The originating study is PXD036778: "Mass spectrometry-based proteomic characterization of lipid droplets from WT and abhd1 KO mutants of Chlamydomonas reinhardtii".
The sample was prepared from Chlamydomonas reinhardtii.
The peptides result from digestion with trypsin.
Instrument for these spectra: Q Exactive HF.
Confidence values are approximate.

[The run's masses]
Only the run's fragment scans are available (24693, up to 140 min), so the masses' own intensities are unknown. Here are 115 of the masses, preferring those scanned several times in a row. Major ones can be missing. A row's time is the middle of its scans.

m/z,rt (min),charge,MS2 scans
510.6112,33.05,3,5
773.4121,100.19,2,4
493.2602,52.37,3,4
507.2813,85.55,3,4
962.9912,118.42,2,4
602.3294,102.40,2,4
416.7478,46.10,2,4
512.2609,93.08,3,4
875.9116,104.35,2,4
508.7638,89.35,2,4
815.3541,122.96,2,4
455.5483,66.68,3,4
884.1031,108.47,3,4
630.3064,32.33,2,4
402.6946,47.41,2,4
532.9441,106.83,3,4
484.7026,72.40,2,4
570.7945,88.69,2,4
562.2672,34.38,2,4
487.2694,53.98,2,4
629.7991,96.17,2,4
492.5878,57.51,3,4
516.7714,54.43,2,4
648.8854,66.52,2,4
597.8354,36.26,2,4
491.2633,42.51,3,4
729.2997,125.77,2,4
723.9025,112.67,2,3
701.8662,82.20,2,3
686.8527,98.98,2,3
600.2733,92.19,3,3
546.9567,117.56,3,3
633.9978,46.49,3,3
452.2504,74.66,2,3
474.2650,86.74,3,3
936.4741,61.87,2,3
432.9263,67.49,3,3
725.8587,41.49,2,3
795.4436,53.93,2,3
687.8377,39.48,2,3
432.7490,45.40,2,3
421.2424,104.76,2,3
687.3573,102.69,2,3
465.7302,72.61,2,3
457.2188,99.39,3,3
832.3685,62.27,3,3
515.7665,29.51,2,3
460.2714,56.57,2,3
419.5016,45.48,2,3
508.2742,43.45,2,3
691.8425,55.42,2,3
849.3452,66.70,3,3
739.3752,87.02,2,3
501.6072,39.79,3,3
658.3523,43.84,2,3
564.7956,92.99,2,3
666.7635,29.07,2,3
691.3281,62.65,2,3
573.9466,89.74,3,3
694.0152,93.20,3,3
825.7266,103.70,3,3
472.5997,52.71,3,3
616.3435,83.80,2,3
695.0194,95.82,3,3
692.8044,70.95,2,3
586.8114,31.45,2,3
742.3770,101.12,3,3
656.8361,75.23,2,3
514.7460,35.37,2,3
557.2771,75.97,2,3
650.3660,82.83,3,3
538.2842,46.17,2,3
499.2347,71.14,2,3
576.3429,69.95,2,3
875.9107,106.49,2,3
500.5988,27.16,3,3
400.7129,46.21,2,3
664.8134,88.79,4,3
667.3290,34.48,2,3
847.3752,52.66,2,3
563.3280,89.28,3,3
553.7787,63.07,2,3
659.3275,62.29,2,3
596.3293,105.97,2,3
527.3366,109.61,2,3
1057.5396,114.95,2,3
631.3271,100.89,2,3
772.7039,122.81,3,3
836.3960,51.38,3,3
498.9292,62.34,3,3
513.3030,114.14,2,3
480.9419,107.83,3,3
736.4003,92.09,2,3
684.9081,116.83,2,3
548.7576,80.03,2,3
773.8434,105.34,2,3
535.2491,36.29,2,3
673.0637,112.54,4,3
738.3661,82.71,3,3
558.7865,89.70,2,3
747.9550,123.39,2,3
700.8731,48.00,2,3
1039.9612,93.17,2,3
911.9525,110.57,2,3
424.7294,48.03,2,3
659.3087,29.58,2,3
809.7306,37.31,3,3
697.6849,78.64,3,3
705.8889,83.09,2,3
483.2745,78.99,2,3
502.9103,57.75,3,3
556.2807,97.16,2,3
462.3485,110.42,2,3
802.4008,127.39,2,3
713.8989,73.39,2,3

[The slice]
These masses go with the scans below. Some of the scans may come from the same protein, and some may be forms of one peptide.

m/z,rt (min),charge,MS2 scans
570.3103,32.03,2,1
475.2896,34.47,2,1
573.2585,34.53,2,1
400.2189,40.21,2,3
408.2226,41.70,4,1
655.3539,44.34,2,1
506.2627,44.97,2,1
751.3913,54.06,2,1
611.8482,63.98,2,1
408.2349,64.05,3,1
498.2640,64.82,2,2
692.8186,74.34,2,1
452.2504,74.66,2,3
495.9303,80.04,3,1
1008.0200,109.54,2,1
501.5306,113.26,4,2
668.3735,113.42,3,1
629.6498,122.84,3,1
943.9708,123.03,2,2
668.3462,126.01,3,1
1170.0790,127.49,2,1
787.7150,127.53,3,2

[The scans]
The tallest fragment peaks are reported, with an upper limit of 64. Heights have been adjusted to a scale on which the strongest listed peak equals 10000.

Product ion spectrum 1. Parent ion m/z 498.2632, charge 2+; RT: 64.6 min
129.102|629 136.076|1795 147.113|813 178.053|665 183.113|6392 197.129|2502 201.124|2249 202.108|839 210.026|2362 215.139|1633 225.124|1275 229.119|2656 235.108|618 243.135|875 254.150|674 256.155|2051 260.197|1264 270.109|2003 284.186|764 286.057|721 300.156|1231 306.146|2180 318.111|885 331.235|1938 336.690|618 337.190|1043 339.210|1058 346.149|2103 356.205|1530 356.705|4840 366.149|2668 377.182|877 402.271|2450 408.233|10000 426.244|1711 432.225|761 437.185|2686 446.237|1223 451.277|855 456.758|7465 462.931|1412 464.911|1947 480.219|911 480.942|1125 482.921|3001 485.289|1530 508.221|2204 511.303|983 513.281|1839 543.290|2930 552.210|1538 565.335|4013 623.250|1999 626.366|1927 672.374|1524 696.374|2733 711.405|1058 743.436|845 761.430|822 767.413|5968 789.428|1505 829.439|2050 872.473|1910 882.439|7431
Putative IDs:
1. LDAMYAAIK (confidence 99%)
Source protein: Long-chain-fatty-acid--CoA ligase (CHLRE_13g566650v5, A0A2K3CZB8)
Labelled peaks:
y_1-H2O	129.102
immonium Y	136.076
y_1	147.113
a_2	201.124
b_2	229.119
y_2	260.197
b_3	300.156
internal-YAA	306.146
internal-DAM	318.111
y_3	331.235
internal-AMY	366.149
y_4	402.271
internal-AMYA	437.185
y_5	565.335
y_6	696.374
y_7	767.413
y_8	882.439

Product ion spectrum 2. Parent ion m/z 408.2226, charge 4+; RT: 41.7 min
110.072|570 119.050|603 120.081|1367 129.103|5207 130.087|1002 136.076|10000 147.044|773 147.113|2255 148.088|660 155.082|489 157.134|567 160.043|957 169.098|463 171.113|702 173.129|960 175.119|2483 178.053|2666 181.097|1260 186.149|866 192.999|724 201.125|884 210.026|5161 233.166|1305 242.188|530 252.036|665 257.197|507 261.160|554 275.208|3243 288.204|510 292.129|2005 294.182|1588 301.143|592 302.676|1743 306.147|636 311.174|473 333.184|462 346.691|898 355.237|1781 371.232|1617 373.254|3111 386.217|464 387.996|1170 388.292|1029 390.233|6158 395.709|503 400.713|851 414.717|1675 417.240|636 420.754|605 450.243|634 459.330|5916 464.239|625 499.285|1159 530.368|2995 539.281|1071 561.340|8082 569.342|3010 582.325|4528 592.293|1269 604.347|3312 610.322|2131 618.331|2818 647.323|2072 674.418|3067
Putative IDs:
1. YQAKLDAM(ox)YAAIKK (confidence 99%)
Source protein: Long-chain-fatty-acid--CoA ligase (CHLRE_13g566650v5, A0A2K3CZB8)
Labelled peaks:
y_1-H2O	129.103
y_1-NH3	130.087
immonium Y	136.076
y_1	147.113
y_2-H2O	257.197
y_2	275.208
b_2	292.129
b_5++	302.676
internal-YAA	306.147
y_3	388.292
b_7++	395.709
y_4	459.330
y_5	530.368
b_5	604.347

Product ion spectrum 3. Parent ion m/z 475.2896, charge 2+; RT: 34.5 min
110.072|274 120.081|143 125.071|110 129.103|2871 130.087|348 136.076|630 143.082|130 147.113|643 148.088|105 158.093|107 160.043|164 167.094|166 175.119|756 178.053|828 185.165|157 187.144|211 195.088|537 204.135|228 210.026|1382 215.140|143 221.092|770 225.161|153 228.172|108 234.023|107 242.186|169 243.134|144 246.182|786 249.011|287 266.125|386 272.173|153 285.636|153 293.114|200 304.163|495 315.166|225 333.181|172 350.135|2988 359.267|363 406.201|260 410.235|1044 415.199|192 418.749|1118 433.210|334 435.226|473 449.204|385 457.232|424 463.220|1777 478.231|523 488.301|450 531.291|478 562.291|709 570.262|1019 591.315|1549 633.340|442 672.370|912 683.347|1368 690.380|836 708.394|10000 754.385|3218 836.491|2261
Putative IDs:
1. LKGYEIVK (confidence 99%)
Source protein: Long-chain-fatty-acid--CoA ligase (CHLRE_13g566650v5, A0A2K3CZB8)
Labelled peaks:
y_1-H2O	129.103
y_1-NH3	130.087
immonium Y	136.076
y_1	147.113
internal-EI-CO	215.140
internal-GY	221.092
b_2-NH3	225.161
y_2-H2O	228.172
b_2	242.186
internal-EI	243.134
y_2	246.182
internal-YE	293.114
internal-GYE	350.135
y_3	359.267
internal-YEI	406.201
y_7-NH3++	410.235
y_7++	418.749
internal-GYEI	463.220
internal-KGYE	478.231
b_5	591.315
y_6-H2O	690.380
y_6	708.394
y_7	836.491

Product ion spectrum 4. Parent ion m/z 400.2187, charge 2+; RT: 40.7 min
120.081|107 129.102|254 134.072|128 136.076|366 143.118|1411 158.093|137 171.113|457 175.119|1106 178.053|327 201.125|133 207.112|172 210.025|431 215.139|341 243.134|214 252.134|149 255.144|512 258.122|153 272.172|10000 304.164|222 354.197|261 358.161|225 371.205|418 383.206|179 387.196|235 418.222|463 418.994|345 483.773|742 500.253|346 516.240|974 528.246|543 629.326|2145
Putative IDs:
1. GLLEDPR (confidence 99%)
Source protein: Long-chain-fatty-acid--CoA ligase (CHLRE_13g566650v5, A0A2K3CZB8)
Labelled peaks:
a_2	143.118
y_1-NH3	158.093
b_2	171.113
y_1	175.119
internal-LE-CO	215.139
internal-LE	243.134
y_2-NH3	255.144
y_2	272.172
internal-LED	358.161
y_3	387.196
y_4	516.240
y_5	629.326

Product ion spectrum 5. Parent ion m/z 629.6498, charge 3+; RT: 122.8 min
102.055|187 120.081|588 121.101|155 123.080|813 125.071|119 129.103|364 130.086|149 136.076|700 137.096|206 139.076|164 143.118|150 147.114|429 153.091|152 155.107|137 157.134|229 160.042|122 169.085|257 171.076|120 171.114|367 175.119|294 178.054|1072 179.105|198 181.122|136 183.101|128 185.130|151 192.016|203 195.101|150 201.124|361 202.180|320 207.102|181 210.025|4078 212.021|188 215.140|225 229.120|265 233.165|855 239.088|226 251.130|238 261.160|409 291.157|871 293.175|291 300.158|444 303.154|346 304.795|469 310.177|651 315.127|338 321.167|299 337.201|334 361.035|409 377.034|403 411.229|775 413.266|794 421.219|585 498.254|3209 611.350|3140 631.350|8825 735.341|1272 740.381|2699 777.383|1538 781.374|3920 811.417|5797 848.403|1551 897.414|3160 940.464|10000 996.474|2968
Putative IDs:
1. LSQGEYVAVEALESTYK (confidence 98%)
Source protein: Long-chain-fatty-acid--CoA ligase (CHLRE_13g566650v5, A0A2K3CZB8)
Labelled peaks:
immonium E	102.055
y_1-H2O	129.103
y_1-NH3	130.086
immonium Y	136.076
y_1	147.114
b_2	201.124
internal-AVE	300.158
y_2	310.177
y_3	411.229
y_4	498.254
y_6	740.381
b_7	777.383
y_7	811.417
b_8	848.403
y_8	940.464

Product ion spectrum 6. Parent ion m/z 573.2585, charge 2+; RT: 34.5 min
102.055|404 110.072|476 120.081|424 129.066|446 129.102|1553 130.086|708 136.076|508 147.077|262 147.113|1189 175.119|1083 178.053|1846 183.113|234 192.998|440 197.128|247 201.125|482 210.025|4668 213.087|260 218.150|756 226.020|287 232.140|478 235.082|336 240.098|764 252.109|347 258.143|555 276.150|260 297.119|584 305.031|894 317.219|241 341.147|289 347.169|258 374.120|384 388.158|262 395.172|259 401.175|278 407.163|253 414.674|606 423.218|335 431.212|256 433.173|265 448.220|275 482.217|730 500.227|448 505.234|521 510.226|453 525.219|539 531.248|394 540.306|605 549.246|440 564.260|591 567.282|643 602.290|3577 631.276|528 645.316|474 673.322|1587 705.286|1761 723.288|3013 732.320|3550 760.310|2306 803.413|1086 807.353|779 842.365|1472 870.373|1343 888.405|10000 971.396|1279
Putative IDs:
1. EQGVTGEFEK, carrying a sodium ion in place of a proton (+21.982 Da) at an undetermined site (confidence 90%)
Source protein: Long-chain-fatty-acid--CoA ligase (CHLRE_13g566650v5, A0A2K3CZB8)
Labelled peaks:
a_1	102.055
immonium F	120.081
y_1-H2O	129.102
y_1-NH3	130.086
y_1	147.113
internal-VT-H2O	183.113
internal-VT	201.125
b_2-H2O	240.098
y_2-H2O	258.143
b_3-H2O	297.119
y_3	423.218
y_9-NH3++	500.227
parent-H2O++	564.260
y_5	631.276
b_7-H2O	705.286
b_7	723.288
y_6	732.320
a_8	842.365
b_8	870.373
y_8	888.405

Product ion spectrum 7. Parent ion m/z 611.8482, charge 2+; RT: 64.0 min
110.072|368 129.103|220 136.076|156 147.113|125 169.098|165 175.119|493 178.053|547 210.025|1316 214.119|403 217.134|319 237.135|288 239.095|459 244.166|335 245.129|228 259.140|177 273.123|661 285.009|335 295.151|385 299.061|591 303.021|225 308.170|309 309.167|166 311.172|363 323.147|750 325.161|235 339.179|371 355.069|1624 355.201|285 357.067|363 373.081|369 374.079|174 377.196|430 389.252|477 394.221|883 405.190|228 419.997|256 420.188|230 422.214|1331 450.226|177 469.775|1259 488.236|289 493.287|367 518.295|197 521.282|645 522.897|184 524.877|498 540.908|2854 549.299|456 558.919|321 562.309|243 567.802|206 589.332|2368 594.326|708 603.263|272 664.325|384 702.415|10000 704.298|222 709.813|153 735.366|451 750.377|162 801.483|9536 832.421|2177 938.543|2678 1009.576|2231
Putative IDs:
1. VNAHVLAELTR (confidence 99%)
Source protein: Long-chain-fatty-acid--CoA ligase (CHLRE_13g566650v5, A0A2K3CZB8)
Labelled peaks:
immonium H	110.072
y_1	175.119
b_2	214.119
internal-HV	237.135
y_2-NH3	259.140
internal-AHV	308.170
internal-NAH	323.147
y_3	389.252
a_4	394.221
b_4-NH3	405.190
b_4	422.214
y_8++	469.775
a_5	493.287
y_4	518.295
b_5	521.282
y_10++	562.309
y_5	589.332
y_6	702.415
y_7	801.483
y_8	938.543
y_9	1009.576

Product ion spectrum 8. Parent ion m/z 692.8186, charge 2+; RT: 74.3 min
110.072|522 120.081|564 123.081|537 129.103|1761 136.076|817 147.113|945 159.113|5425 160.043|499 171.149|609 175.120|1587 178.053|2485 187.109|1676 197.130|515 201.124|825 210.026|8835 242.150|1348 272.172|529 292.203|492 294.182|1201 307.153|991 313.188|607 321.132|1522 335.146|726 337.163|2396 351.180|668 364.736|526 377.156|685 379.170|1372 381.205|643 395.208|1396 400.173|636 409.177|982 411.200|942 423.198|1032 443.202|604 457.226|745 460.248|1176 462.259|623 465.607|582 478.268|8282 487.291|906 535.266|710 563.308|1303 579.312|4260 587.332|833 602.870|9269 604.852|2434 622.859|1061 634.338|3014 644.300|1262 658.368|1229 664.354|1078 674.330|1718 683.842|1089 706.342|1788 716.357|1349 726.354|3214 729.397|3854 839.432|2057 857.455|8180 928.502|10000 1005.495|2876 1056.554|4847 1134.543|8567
Putative IDs:
1. SVEDDLM(ox)TPSFK (confidence 99%)
Source protein: Long-chain-fatty-acid--CoA ligase (CHLRE_13g566650v5, A0A2K3CZB8)
Labelled peaks:
immonium F	120.081
y_1-H2O	129.103
y_1	147.113
a_2	159.113
b_2	187.109
y_2	294.182
y_4-H2O	460.248
y_4	478.268
y_5	579.312
y_6	726.354
y_7	839.432
y_9-CH4SO	1005.495

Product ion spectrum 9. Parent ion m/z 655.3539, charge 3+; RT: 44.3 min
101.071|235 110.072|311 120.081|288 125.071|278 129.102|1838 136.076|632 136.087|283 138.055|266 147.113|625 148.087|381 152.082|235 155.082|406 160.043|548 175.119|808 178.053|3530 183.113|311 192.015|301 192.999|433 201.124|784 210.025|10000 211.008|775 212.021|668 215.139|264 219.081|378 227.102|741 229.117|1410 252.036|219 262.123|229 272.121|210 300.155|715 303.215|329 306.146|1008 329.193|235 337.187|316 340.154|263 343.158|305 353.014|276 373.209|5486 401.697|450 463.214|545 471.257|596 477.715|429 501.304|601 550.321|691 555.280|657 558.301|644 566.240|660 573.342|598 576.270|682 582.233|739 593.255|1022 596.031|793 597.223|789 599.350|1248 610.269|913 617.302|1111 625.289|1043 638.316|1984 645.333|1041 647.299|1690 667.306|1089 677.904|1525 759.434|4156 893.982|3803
Against scan 1, the neutral mass is about 968.53 Da heavier. Recurring here: that scan's b_2, b_3 and y_1.
Putative IDs:
1. LDAM(ox)YAAIKKAEAAKPEK (confidence 90%)
Source protein: Long-chain-fatty-acid--CoA ligase (CHLRE_13g566650v5, A0A2K3CZB8)
Labelled peaks:
y_1-H2O	129.102
immonium Y	136.076
y_1	147.113
a_2	201.124
b_2	229.117
internal-AEA	272.121
b_3	300.155
internal-YAA	306.146
internal-AEAA	343.158
y_3	373.209
y_4	501.304
y_10++	550.321
y_13++	677.904
y_14++	759.434

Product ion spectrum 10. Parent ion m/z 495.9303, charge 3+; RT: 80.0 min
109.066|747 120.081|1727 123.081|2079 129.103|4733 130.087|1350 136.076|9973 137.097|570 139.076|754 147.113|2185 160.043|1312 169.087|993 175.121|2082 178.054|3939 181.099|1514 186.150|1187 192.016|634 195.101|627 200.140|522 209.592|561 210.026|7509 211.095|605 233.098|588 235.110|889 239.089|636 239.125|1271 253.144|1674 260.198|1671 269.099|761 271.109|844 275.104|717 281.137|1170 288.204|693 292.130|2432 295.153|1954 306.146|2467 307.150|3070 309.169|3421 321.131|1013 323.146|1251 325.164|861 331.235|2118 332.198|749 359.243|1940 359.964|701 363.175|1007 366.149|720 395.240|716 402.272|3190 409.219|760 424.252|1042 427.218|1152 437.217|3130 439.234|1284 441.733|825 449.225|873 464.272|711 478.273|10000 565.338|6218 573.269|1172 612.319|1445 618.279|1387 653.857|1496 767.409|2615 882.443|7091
Against scan 1, this peptide measures about 490.26 Da heavier. Shared peaks include scan 1's y_1, y_2, y_3, y_4, y_5, y_7 and y_8.
Putative IDs:
1. YQAKLDAMYAAIK (confidence 99%)
Source protein: Long-chain-fatty-acid--CoA ligase (CHLRE_13g566650v5, A0A2K3CZB8)
Labelled peaks:
y_1-H2O	129.103
y_1-NH3	130.087
immonium Y	136.076
y_1	147.113
y_2	260.198
b_2-NH3	275.104
b_2	292.130
internal-YAA	306.146
y_3	331.235
internal-AMY	366.149
y_4	402.272
y_5	565.338
y_7	767.409
y_8	882.443

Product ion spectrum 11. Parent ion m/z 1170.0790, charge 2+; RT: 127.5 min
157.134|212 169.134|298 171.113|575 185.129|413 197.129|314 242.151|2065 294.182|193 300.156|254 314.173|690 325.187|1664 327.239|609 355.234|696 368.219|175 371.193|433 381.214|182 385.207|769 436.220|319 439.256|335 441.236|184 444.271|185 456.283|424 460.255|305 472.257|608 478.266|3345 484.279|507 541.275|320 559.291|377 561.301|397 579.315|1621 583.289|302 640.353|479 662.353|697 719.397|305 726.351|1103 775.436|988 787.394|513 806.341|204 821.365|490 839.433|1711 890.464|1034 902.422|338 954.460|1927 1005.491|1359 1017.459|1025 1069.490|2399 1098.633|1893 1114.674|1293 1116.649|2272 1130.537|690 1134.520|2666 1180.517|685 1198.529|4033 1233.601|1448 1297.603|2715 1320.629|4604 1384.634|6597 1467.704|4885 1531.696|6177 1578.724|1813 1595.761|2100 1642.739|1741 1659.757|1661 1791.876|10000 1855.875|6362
Relative to scan 8, the neutral mass is about 954.52 Da heavier. Recurring here: scan 8's y_2, y_4, y_5, y_6 and y_7.
Putative IDs:
1. AVALEPVQFSVEDDLM(ox)TPSFK (confidence 99%)
Source protein: Long-chain-fatty-acid--CoA ligase (CHLRE_13g566650v5, A0A2K3CZB8)
Labelled peaks:
internal-AL-CO	157.134
internal-PV-CO	169.134
b_2	171.113
internal-AL	185.129
internal-PV	197.129
b_3	242.151
y_2	294.182
internal-ALE	314.173
internal-PVQ	325.187
a_4	327.239
b_4	355.234
y_3	381.214
internal-LEPV	439.256
a_5	456.283
y_4-H2O	460.255
internal-PVQF	472.257
y_4	478.266
b_5	484.279
internal-PVQFS	559.291
y_5-H2O	561.301
y_5	579.315
y_6-CH4SO	662.353
y_6	726.351
y_7-CH4SO	775.436
y_7	839.433
y_8-CH4SO	890.464
y_8	954.460
y_9-CH4SO	1005.491
y_9	1069.490
y_10-H2O	1180.517
y_10	1198.529
y_11-CH4SO	1233.601
y_11	1297.603
y_12-CH4SO	1320.629
y_12	1384.634
y_13-CH4SO	1467.704
y_13	1531.696
y_14-CH4SO	1595.761
y_14-NH3	1642.739
y_14	1659.757
y_16-CH4SO	1791.876
y_16	1855.875

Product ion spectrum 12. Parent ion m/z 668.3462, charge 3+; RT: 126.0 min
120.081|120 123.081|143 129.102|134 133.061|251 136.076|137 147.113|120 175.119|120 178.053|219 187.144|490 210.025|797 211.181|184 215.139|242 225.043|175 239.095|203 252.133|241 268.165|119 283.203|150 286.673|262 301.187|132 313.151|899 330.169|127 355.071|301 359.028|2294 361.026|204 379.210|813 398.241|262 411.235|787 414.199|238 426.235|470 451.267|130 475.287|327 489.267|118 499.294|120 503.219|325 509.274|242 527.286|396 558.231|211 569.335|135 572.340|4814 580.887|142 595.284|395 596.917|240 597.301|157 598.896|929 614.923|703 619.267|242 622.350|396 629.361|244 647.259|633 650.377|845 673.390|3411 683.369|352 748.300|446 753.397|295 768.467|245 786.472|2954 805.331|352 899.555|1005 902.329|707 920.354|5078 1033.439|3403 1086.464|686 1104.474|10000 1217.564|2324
Putative IDs:
1. DGW(kyn)FHTGDIAILTPSGAIK (confidence 85%)
Source protein: Long-chain-fatty-acid--CoA ligase (CHLRE_13g566650v5, A0A2K3CZB8)
Labelled peaks:
immonium F	120.081
y_1-H2O	129.102
y_1	147.113
internal-LT-CO	187.144
internal-LT	215.139
y_6++	286.673
internal-PSGA	313.151
internal-PSGAI	426.235
y_5	475.287
y_6	572.340
b_5	647.259
y_7	673.390
b_6	748.300
y_8-H2O	768.467
y_8	786.472
b_7	805.331
y_9	899.555
b_8	920.354
b_9	1033.439
b_10-H2O	1086.464
b_10	1104.474
b_11	1217.564

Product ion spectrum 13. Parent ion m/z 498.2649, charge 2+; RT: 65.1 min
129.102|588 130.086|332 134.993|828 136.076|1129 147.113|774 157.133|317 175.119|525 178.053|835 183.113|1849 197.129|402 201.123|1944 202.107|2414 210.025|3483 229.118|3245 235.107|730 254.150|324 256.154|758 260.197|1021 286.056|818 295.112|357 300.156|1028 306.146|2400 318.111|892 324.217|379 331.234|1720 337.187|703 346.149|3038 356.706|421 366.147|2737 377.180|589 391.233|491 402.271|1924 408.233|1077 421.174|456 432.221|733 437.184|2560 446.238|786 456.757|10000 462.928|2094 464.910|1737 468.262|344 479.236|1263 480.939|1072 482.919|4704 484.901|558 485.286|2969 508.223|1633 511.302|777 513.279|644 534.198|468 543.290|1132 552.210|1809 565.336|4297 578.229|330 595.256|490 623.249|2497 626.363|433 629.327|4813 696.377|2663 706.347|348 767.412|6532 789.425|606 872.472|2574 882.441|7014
Same precursor as scan 1. Shared peaks include scan 1's y_1, y_2, y_3, y_4, y_5, y_6, y_7 and y_8.
Putative IDs:
1. LDAMYAAIK (confidence 99%)
Source protein: Long-chain-fatty-acid--CoA ligase (CHLRE_13g566650v5, A0A2K3CZB8)
Labelled peaks:
y_1-H2O	129.102
y_1-NH3	130.086
immonium Y	136.076
y_1	147.113
a_2	201.123
b_2	229.118
y_2	260.197
b_3	300.156
internal-YAA	306.146
internal-DAM	318.111
y_3	331.234
internal-AMY	366.147
y_4	402.271
internal-AMYA	437.184
y_5	565.336
y_6	696.377
y_7	767.412
y_8	882.441

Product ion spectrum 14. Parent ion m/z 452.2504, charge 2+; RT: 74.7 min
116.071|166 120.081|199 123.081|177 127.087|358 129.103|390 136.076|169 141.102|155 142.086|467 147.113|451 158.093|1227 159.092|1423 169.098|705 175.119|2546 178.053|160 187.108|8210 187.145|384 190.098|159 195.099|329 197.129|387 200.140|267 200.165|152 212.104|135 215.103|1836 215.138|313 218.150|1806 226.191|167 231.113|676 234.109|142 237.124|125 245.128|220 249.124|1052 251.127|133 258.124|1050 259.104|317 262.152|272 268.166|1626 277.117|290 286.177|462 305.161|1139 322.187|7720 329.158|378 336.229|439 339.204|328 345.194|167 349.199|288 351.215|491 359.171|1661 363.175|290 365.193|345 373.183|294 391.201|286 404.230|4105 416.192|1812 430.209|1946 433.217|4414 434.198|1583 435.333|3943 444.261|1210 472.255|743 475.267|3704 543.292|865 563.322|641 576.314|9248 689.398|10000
Putative IDs:
1. DVITAWAK (confidence 99%)
Source protein: Long-chain-fatty-acid--CoA ligase (CHLRE_13g566650v5, A0A2K3CZB8)
Labelled peaks:
y_1-H2O	129.103
y_1	147.113
immonium W	159.092
a_2	187.108
internal-IT-CO	187.145
internal-IT-H2O	197.129
y_2-H2O	200.140
b_2	215.103
internal-IT	215.138
y_2	218.150
internal-AW	258.124
internal-ITA-H2O	268.166
internal-ITA	286.177
internal-AWA	329.158
internal-TAW	359.171
y_3	404.230
internal-TAWA	430.209
internal-ITAW	472.255
y_4	475.267
y_5	576.314
y_6	689.398

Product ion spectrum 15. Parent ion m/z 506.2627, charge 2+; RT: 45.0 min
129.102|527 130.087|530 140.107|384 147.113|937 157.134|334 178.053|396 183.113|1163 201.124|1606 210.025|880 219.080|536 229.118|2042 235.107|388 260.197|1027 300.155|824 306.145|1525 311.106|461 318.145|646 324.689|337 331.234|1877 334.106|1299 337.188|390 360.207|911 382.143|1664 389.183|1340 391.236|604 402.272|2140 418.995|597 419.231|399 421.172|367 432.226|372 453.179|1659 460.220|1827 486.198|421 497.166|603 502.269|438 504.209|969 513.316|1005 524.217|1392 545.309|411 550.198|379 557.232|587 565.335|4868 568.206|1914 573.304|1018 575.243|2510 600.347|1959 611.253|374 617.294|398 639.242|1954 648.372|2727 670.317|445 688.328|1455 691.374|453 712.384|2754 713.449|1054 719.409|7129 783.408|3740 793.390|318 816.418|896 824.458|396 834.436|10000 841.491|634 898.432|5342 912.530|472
Against scan 13, this peptide measures about 16.00 Da heavier. The peaks in common include that scan's b_2, b_3, y_1, y_2, y_3, y_4 and y_5. Moved by the same mass: that scan's y_7 to 783.408, y_8 to 898.432.
Putative IDs:
1. LDAM(ox)YAAIK (confidence 99%)
Source protein: Long-chain-fatty-acid--CoA ligase (CHLRE_13g566650v5, A0A2K3CZB8)
Labelled peaks:
y_1-H2O	129.102
y_1-NH3	130.087
y_1	147.113
a_2	201.124
b_2	229.118
y_2	260.197
b_3	300.155
internal-YAA	306.145
y_3	331.234
internal-DAM(ox)	334.106
internal-AM(ox)Y	382.143
y_4	402.272
internal-YAAI	419.231
internal-AM(ox)YA	453.179
y_5	565.335
b_6-CH4SO	617.294
y_6-CH4SO	648.372
b_7-CH4SO	688.328
y_7-CH4SO	719.409
y_7	783.408
y_8-CH4SO	834.436
y_8	898.432

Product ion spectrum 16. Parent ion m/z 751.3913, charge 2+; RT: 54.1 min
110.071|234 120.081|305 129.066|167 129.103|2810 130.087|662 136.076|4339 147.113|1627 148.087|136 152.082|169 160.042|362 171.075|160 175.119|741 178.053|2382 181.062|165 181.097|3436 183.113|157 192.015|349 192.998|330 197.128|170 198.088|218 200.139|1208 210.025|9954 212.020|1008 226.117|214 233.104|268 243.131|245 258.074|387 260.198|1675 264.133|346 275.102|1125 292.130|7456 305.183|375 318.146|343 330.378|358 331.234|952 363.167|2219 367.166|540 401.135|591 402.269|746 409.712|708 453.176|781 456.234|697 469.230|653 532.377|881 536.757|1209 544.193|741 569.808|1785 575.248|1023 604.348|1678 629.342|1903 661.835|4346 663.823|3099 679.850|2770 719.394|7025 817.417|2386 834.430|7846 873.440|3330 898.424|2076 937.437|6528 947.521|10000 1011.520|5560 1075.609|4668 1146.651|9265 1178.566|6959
Relative to scan 10, this peptide measures about 16.00 Da heavier. The peaks in common include that scan's b_2, y_1, y_2, y_3 and y_4. Shifted by that mass: that scan's y_8 to 898.424.
Putative IDs:
1. YQAKLDAM(ox)YAAIK (confidence 99%)
Source protein: Long-chain-fatty-acid--CoA ligase (CHLRE_13g566650v5, A0A2K3CZB8)
Labelled peaks:
y_1-H2O	129.103
y_1-NH3	130.087
immonium Y	136.076
y_1	147.113
y_2	260.198
a_2	264.133
b_2-NH3	275.102
b_2	292.130
y_3	331.234
b_3	363.167
y_4	402.269
b_8++	469.230
b_5	604.348
parent-CH4SO++	719.394
y_8	898.424
b_8	937.437
y_9-CH4SO	947.521
y_9	1011.520
y_10-CH4SO	1075.609
y_11-CH4SO	1146.651

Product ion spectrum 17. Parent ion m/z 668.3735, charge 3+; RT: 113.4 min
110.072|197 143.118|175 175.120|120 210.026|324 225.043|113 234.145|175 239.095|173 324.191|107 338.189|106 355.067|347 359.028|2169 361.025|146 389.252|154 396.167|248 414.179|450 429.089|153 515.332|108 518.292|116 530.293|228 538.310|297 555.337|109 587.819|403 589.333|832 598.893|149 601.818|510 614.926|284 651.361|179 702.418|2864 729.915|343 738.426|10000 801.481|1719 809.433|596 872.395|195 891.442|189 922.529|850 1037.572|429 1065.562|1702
Against scan 7, this peptide measures about 780.42 Da heavier. Recurring here: that scan's y_1, y_3, y_4, y_5, y_6 and y_7.
Putative IDs:
1. GLLEDPRVNAHVLAELTR (confidence 90%)
Source protein: Long-chain-fatty-acid--CoA ligase (CHLRE_13g566650v5, A0A2K3CZB8)
Labelled peaks:
immonium H	110.072
a_2	143.118
y_1	175.120
y_3	389.252
y_4	518.292
internal-PRVNA	538.310
y_5	589.333
b_11++	601.818
b_12++	651.361
y_6	702.418
y_13-NH3++	729.915
y_13++	738.426
y_7	801.481
a_10	1037.572
b_10	1065.562

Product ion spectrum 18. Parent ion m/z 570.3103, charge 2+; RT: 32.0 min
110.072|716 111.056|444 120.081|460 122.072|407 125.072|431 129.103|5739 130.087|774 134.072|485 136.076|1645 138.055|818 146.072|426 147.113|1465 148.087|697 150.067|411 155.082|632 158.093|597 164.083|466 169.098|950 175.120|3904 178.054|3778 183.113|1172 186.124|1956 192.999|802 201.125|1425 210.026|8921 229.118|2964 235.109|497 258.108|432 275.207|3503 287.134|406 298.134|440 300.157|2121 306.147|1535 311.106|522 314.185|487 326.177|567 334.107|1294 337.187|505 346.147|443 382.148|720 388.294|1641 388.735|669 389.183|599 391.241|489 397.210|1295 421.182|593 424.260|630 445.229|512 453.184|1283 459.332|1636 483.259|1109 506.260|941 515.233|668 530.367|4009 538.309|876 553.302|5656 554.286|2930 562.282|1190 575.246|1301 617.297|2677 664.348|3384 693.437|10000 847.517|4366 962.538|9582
Relative to scan 15, this peptide measures about 128.10 Da heavier. Recurring here: scan 15's b_2, b_3 and y_1. Moved by the same mass: that scan's y_2 to 388.294 (y_3 here), y_3 to 459.332 (y_4 here), y_4 to 530.367 (y_5 here), y_5 to 693.437 (y_6 here).
Putative IDs:
1. LDAM(ox)YAAIKK (confidence 99%)
Source protein: Long-chain-fatty-acid--CoA ligase (CHLRE_13g566650v5, A0A2K3CZB8)
Labelled peaks:
y_1-H2O	129.103
y_1-NH3	130.087
immonium Y	136.076
y_1	147.113
a_2	201.125
b_2	229.118
y_2	275.207
b_3	300.157
internal-YAA	306.147
internal-DAM(ox)	334.107
y_3	388.294
internal-AM(ox)YA	453.184
y_4	459.332
y_5	530.367
parent-CH4SO++	538.309
b_6-CH4SO	617.297
y_6	693.437
y_9-CH4SO	962.538

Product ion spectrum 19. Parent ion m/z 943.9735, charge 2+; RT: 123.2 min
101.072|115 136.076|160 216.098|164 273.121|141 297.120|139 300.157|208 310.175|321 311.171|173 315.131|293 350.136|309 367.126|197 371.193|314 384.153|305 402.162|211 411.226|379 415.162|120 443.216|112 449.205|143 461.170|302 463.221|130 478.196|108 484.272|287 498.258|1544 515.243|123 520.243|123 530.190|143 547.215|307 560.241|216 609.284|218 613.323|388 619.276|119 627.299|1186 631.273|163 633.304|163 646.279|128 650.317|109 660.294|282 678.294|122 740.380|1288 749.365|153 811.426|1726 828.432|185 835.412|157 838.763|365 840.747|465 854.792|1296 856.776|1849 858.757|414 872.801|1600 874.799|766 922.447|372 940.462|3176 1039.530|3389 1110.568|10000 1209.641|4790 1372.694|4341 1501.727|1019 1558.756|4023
The same neutral mass as scan 5, in a different charge state and at about the same time. Shared peaks include scan 5's y_2, y_3, y_4, y_6, y_7 and y_8.
Putative IDs:
1. LSQGEYVAVEALESTYK (confidence 99%)
Source protein: Long-chain-fatty-acid--CoA ligase (CHLRE_13g566650v5, A0A2K3CZB8)
Labelled peaks:
immonium Q	101.072
immonium Y	136.076
internal-SQ	216.098
internal-SQG	273.121
internal-QGE-H2O	297.120
internal-AVE	300.157
y_2	310.175
b_3-H2O	311.171
internal-QGE	315.131
internal-GEY	350.136
internal-AVEA	371.193
internal-SQGE	402.162
y_3	411.226
internal-EALE	443.216
internal-GEYV	449.205
internal-EYVA	463.221
internal-QGEY	478.196
y_4	498.258
b_5	515.243
y_5-H2O	609.284
y_5	627.299
b_6-H2O	660.294
y_6	740.380
y_7	811.426
y_15-NH3++	835.412
y_8-H2O	922.447
y_8	940.462
y_9	1039.530
y_10	1110.568
y_11	1209.641
y_12	1372.694
y_13	1501.727
y_14	1558.756

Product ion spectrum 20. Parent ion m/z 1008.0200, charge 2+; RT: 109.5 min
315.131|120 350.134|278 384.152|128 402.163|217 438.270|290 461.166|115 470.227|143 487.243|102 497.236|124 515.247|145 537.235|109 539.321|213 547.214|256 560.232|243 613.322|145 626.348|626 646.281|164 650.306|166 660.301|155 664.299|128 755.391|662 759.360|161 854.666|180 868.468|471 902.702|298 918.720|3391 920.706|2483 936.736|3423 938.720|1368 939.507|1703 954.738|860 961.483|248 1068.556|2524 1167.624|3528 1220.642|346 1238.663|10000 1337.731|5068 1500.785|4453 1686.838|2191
Compared with scan 19, this peptide measures about 128.09 Da heavier. Recurring here: scan 19's b_5. Moved by the same mass: scan 19's y_2 to 438.270 (y_3 here), y_3 to 539.321 (y_4 here), y_4 to 626.348 (y_5 here), y_5 to 755.391 (y_6 here), y_6 to 868.468 (y_7 here).
Putative IDs:
1. LSQGEYVAVEALESTYKK (confidence 99%)
Source protein: Long-chain-fatty-acid--CoA ligase (CHLRE_13g566650v5, A0A2K3CZB8)
Labelled peaks:
internal-QGE	315.131
internal-GEY	350.134
internal-SQGE	402.163
y_3	438.270
b_5-H2O	497.236
b_5	515.247
y_4	539.321
y_5	626.348
b_6-H2O	660.301
y_6	755.391
b_7-H2O	759.360
y_7	868.468
y_8	939.507
y_9	1068.556
y_10	1167.624
y_11-H2O	1220.642
y_11	1238.663
y_12	1337.731
y_13	1500.785
y_15	1686.838

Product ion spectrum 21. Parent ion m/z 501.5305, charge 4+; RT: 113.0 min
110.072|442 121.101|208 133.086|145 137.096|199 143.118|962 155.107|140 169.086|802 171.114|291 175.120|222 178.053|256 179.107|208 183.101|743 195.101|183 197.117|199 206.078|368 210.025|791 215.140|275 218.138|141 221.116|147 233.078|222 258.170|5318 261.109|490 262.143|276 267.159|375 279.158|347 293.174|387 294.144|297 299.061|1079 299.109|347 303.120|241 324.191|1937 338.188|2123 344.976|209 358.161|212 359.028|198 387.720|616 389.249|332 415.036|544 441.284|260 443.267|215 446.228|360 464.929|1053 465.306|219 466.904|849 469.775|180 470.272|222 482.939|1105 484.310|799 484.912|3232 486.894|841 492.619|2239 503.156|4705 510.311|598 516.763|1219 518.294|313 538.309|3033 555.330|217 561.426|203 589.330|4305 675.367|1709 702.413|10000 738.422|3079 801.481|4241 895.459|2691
Same neutral mass as scan 17, at another charge and at about the same time. Shared peaks include that scan's y_1, y_3, y_4, y_5, y_6, y_7 and y_13++.
Putative IDs:
1. GLLEDPRVNAHVLAELTR (confidence 99%)
Source protein: Long-chain-fatty-acid--CoA ligase (CHLRE_13g566650v5, A0A2K3CZB8)
Labelled peaks:
immonium H	110.072
a_2	143.118
b_2	171.114
y_1	175.120
internal-LED	358.161
y_3	389.249
y_8++	469.775
y_13+++	492.619
y_4	518.294
internal-PRVNA	538.309
y_5	589.330
internal-PRVNAH	675.367
y_6	702.413
y_13++	738.422
y_7	801.481

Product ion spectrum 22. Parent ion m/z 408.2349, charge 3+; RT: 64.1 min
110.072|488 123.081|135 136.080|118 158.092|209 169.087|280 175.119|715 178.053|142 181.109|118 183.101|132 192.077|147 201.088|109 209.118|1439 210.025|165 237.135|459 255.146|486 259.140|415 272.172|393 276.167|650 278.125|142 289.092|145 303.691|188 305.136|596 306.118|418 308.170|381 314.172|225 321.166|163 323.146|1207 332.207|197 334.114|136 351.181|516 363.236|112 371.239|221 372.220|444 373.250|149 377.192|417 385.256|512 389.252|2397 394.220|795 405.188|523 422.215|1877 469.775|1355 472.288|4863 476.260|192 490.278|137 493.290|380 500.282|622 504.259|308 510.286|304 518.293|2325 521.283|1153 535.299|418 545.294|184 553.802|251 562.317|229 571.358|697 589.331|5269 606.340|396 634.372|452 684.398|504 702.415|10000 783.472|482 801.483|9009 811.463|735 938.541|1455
The same neutral mass as scan 7, in a different charge state and at about the same time. Shared peaks include scan 7's y_3, y_4, y_5, y_6, y_7, y_8, y_8++ and y_10++.
Putative IDs:
1. VNAHVLAELTR (confidence 99%)
Source protein: Long-chain-fatty-acid--CoA ligase (CHLRE_13g566650v5, A0A2K3CZB8)
Labelled peaks:
immonium H	110.072
y_1-NH3	158.092
y_1	175.119
internal-AE	201.088
internal-HV	237.135
y_2-NH3	259.140
y_2	276.167
internal-AHV	308.170
internal-LAE	314.172
internal-NAH	323.146
y_3-H2O	371.239
y_3	389.252
a_4	394.220
b_4-NH3	405.188
b_4	422.215
y_8++	469.775
a_5	493.290
y_4-H2O	500.282
b_5-NH3	504.259
y_4	518.293
b_5	521.283
y_10-NH3++	553.802
y_10++	562.317
y_5	589.331
b_6	634.372
y_6-H2O	684.398
y_6	702.415
y_7-H2O	783.472
y_7	801.483
y_8	938.541

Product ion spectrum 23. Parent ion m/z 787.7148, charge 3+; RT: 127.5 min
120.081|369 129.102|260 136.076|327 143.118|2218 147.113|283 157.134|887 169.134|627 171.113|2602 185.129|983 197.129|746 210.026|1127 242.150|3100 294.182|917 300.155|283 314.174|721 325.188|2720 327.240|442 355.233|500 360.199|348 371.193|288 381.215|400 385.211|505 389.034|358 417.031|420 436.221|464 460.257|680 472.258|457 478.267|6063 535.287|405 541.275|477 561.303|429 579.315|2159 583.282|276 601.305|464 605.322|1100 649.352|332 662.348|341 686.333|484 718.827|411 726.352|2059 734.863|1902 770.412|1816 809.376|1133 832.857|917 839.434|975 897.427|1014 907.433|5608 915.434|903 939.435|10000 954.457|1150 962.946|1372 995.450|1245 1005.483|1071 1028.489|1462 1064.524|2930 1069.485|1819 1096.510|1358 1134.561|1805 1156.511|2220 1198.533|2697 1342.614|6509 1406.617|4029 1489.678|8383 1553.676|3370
Putative IDs: unassigned

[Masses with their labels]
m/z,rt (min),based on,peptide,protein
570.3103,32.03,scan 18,LDAM(ox)YAAIKK,Long-chain-fatty-acid--CoA ligase (A0A2K3CZB8)
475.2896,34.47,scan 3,LKGYEIVK,Long-chain-fatty-acid--CoA ligase (A0A2K3CZB8)
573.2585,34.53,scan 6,"EQGVTGEFEK and a sodium ion in place of a proton (+21.982 Da), position not fixed by the fragments",Long-chain-fatty-acid--CoA ligase (A0A2K3CZB8)
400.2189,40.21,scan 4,GLLEDPR,Long-chain-fatty-acid--CoA ligase (A0A2K3CZB8)
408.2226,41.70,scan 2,YQAKLDAM(ox)YAAIKK,Long-chain-fatty-acid--CoA ligase (A0A2K3CZB8)
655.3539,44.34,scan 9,LDAM(ox)YAAIKKAEAAKPEK,Long-chain-fatty-acid--CoA ligase (A0A2K3CZB8)
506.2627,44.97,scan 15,LDAM(ox)YAAIK,Long-chain-fatty-acid--CoA ligase (A0A2K3CZB8)
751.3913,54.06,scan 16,YQAKLDAM(ox)YAAIK,Long-chain-fatty-acid--CoA ligase (A0A2K3CZB8)
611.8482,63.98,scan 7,VNAHVLAELTR,Long-chain-fatty-acid--CoA ligase (A0A2K3CZB8)
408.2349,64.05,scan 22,VNAHVLAELTR,Long-chain-fatty-acid--CoA ligase (A0A2K3CZB8)
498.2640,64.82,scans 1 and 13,LDAMYAAIK,Long-chain-fatty-acid--CoA ligase (A0A2K3CZB8)
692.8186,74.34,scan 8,SVEDDLM(ox)TPSFK,Long-chain-fatty-acid--CoA ligase (A0A2K3CZB8)
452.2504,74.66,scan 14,DVITAWAK,Long-chain-fatty-acid--CoA ligase (A0A2K3CZB8)
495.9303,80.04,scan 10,YQAKLDAMYAAIK,Long-chain-fatty-acid--CoA ligase (A0A2K3CZB8)
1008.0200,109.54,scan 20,LSQGEYVAVEALESTYKK,Long-chain-fatty-acid--CoA ligase (A0A2K3CZB8)
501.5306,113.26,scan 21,GLLEDPRVNAHVLAELTR,Long-chain-fatty-acid--CoA ligase (A0A2K3CZB8)
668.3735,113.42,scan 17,GLLEDPRVNAHVLAELTR,Long-chain-fatty-acid--CoA ligase (A0A2K3CZB8)
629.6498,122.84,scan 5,LSQGEYVAVEALESTYK,Long-chain-fatty-acid--CoA ligase (A0A2K3CZB8)
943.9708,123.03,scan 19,LSQGEYVAVEALESTYK,Long-chain-fatty-acid--CoA ligase (A0A2K3CZB8)
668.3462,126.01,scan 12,DGW(kyn)FHTGDIAILTPSGAIK,Long-chain-fatty-acid--CoA ligase (A0A2K3CZB8)
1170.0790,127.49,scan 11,AVALEPVQFSVEDDLM(ox)TPSFK,Long-chain-fatty-acid--CoA ligase (A0A2K3CZB8)
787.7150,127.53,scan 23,unlabelled,-

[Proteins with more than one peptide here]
- Scans 1, 2, 3, 4, 5, 6, 7, 8, 9, 10, 11, 12, 13, 14, 15, 16, 17, 18, 19, 20, 21 and 22: 16 peptides of Long-chain-fatty-acid--CoA ligase (CHLRE_13g566650v5, A0A2K3CZB8). These scans cover residues 498-516, 527-544, 571-606, 613-641 and 651-672 of its 672 residues.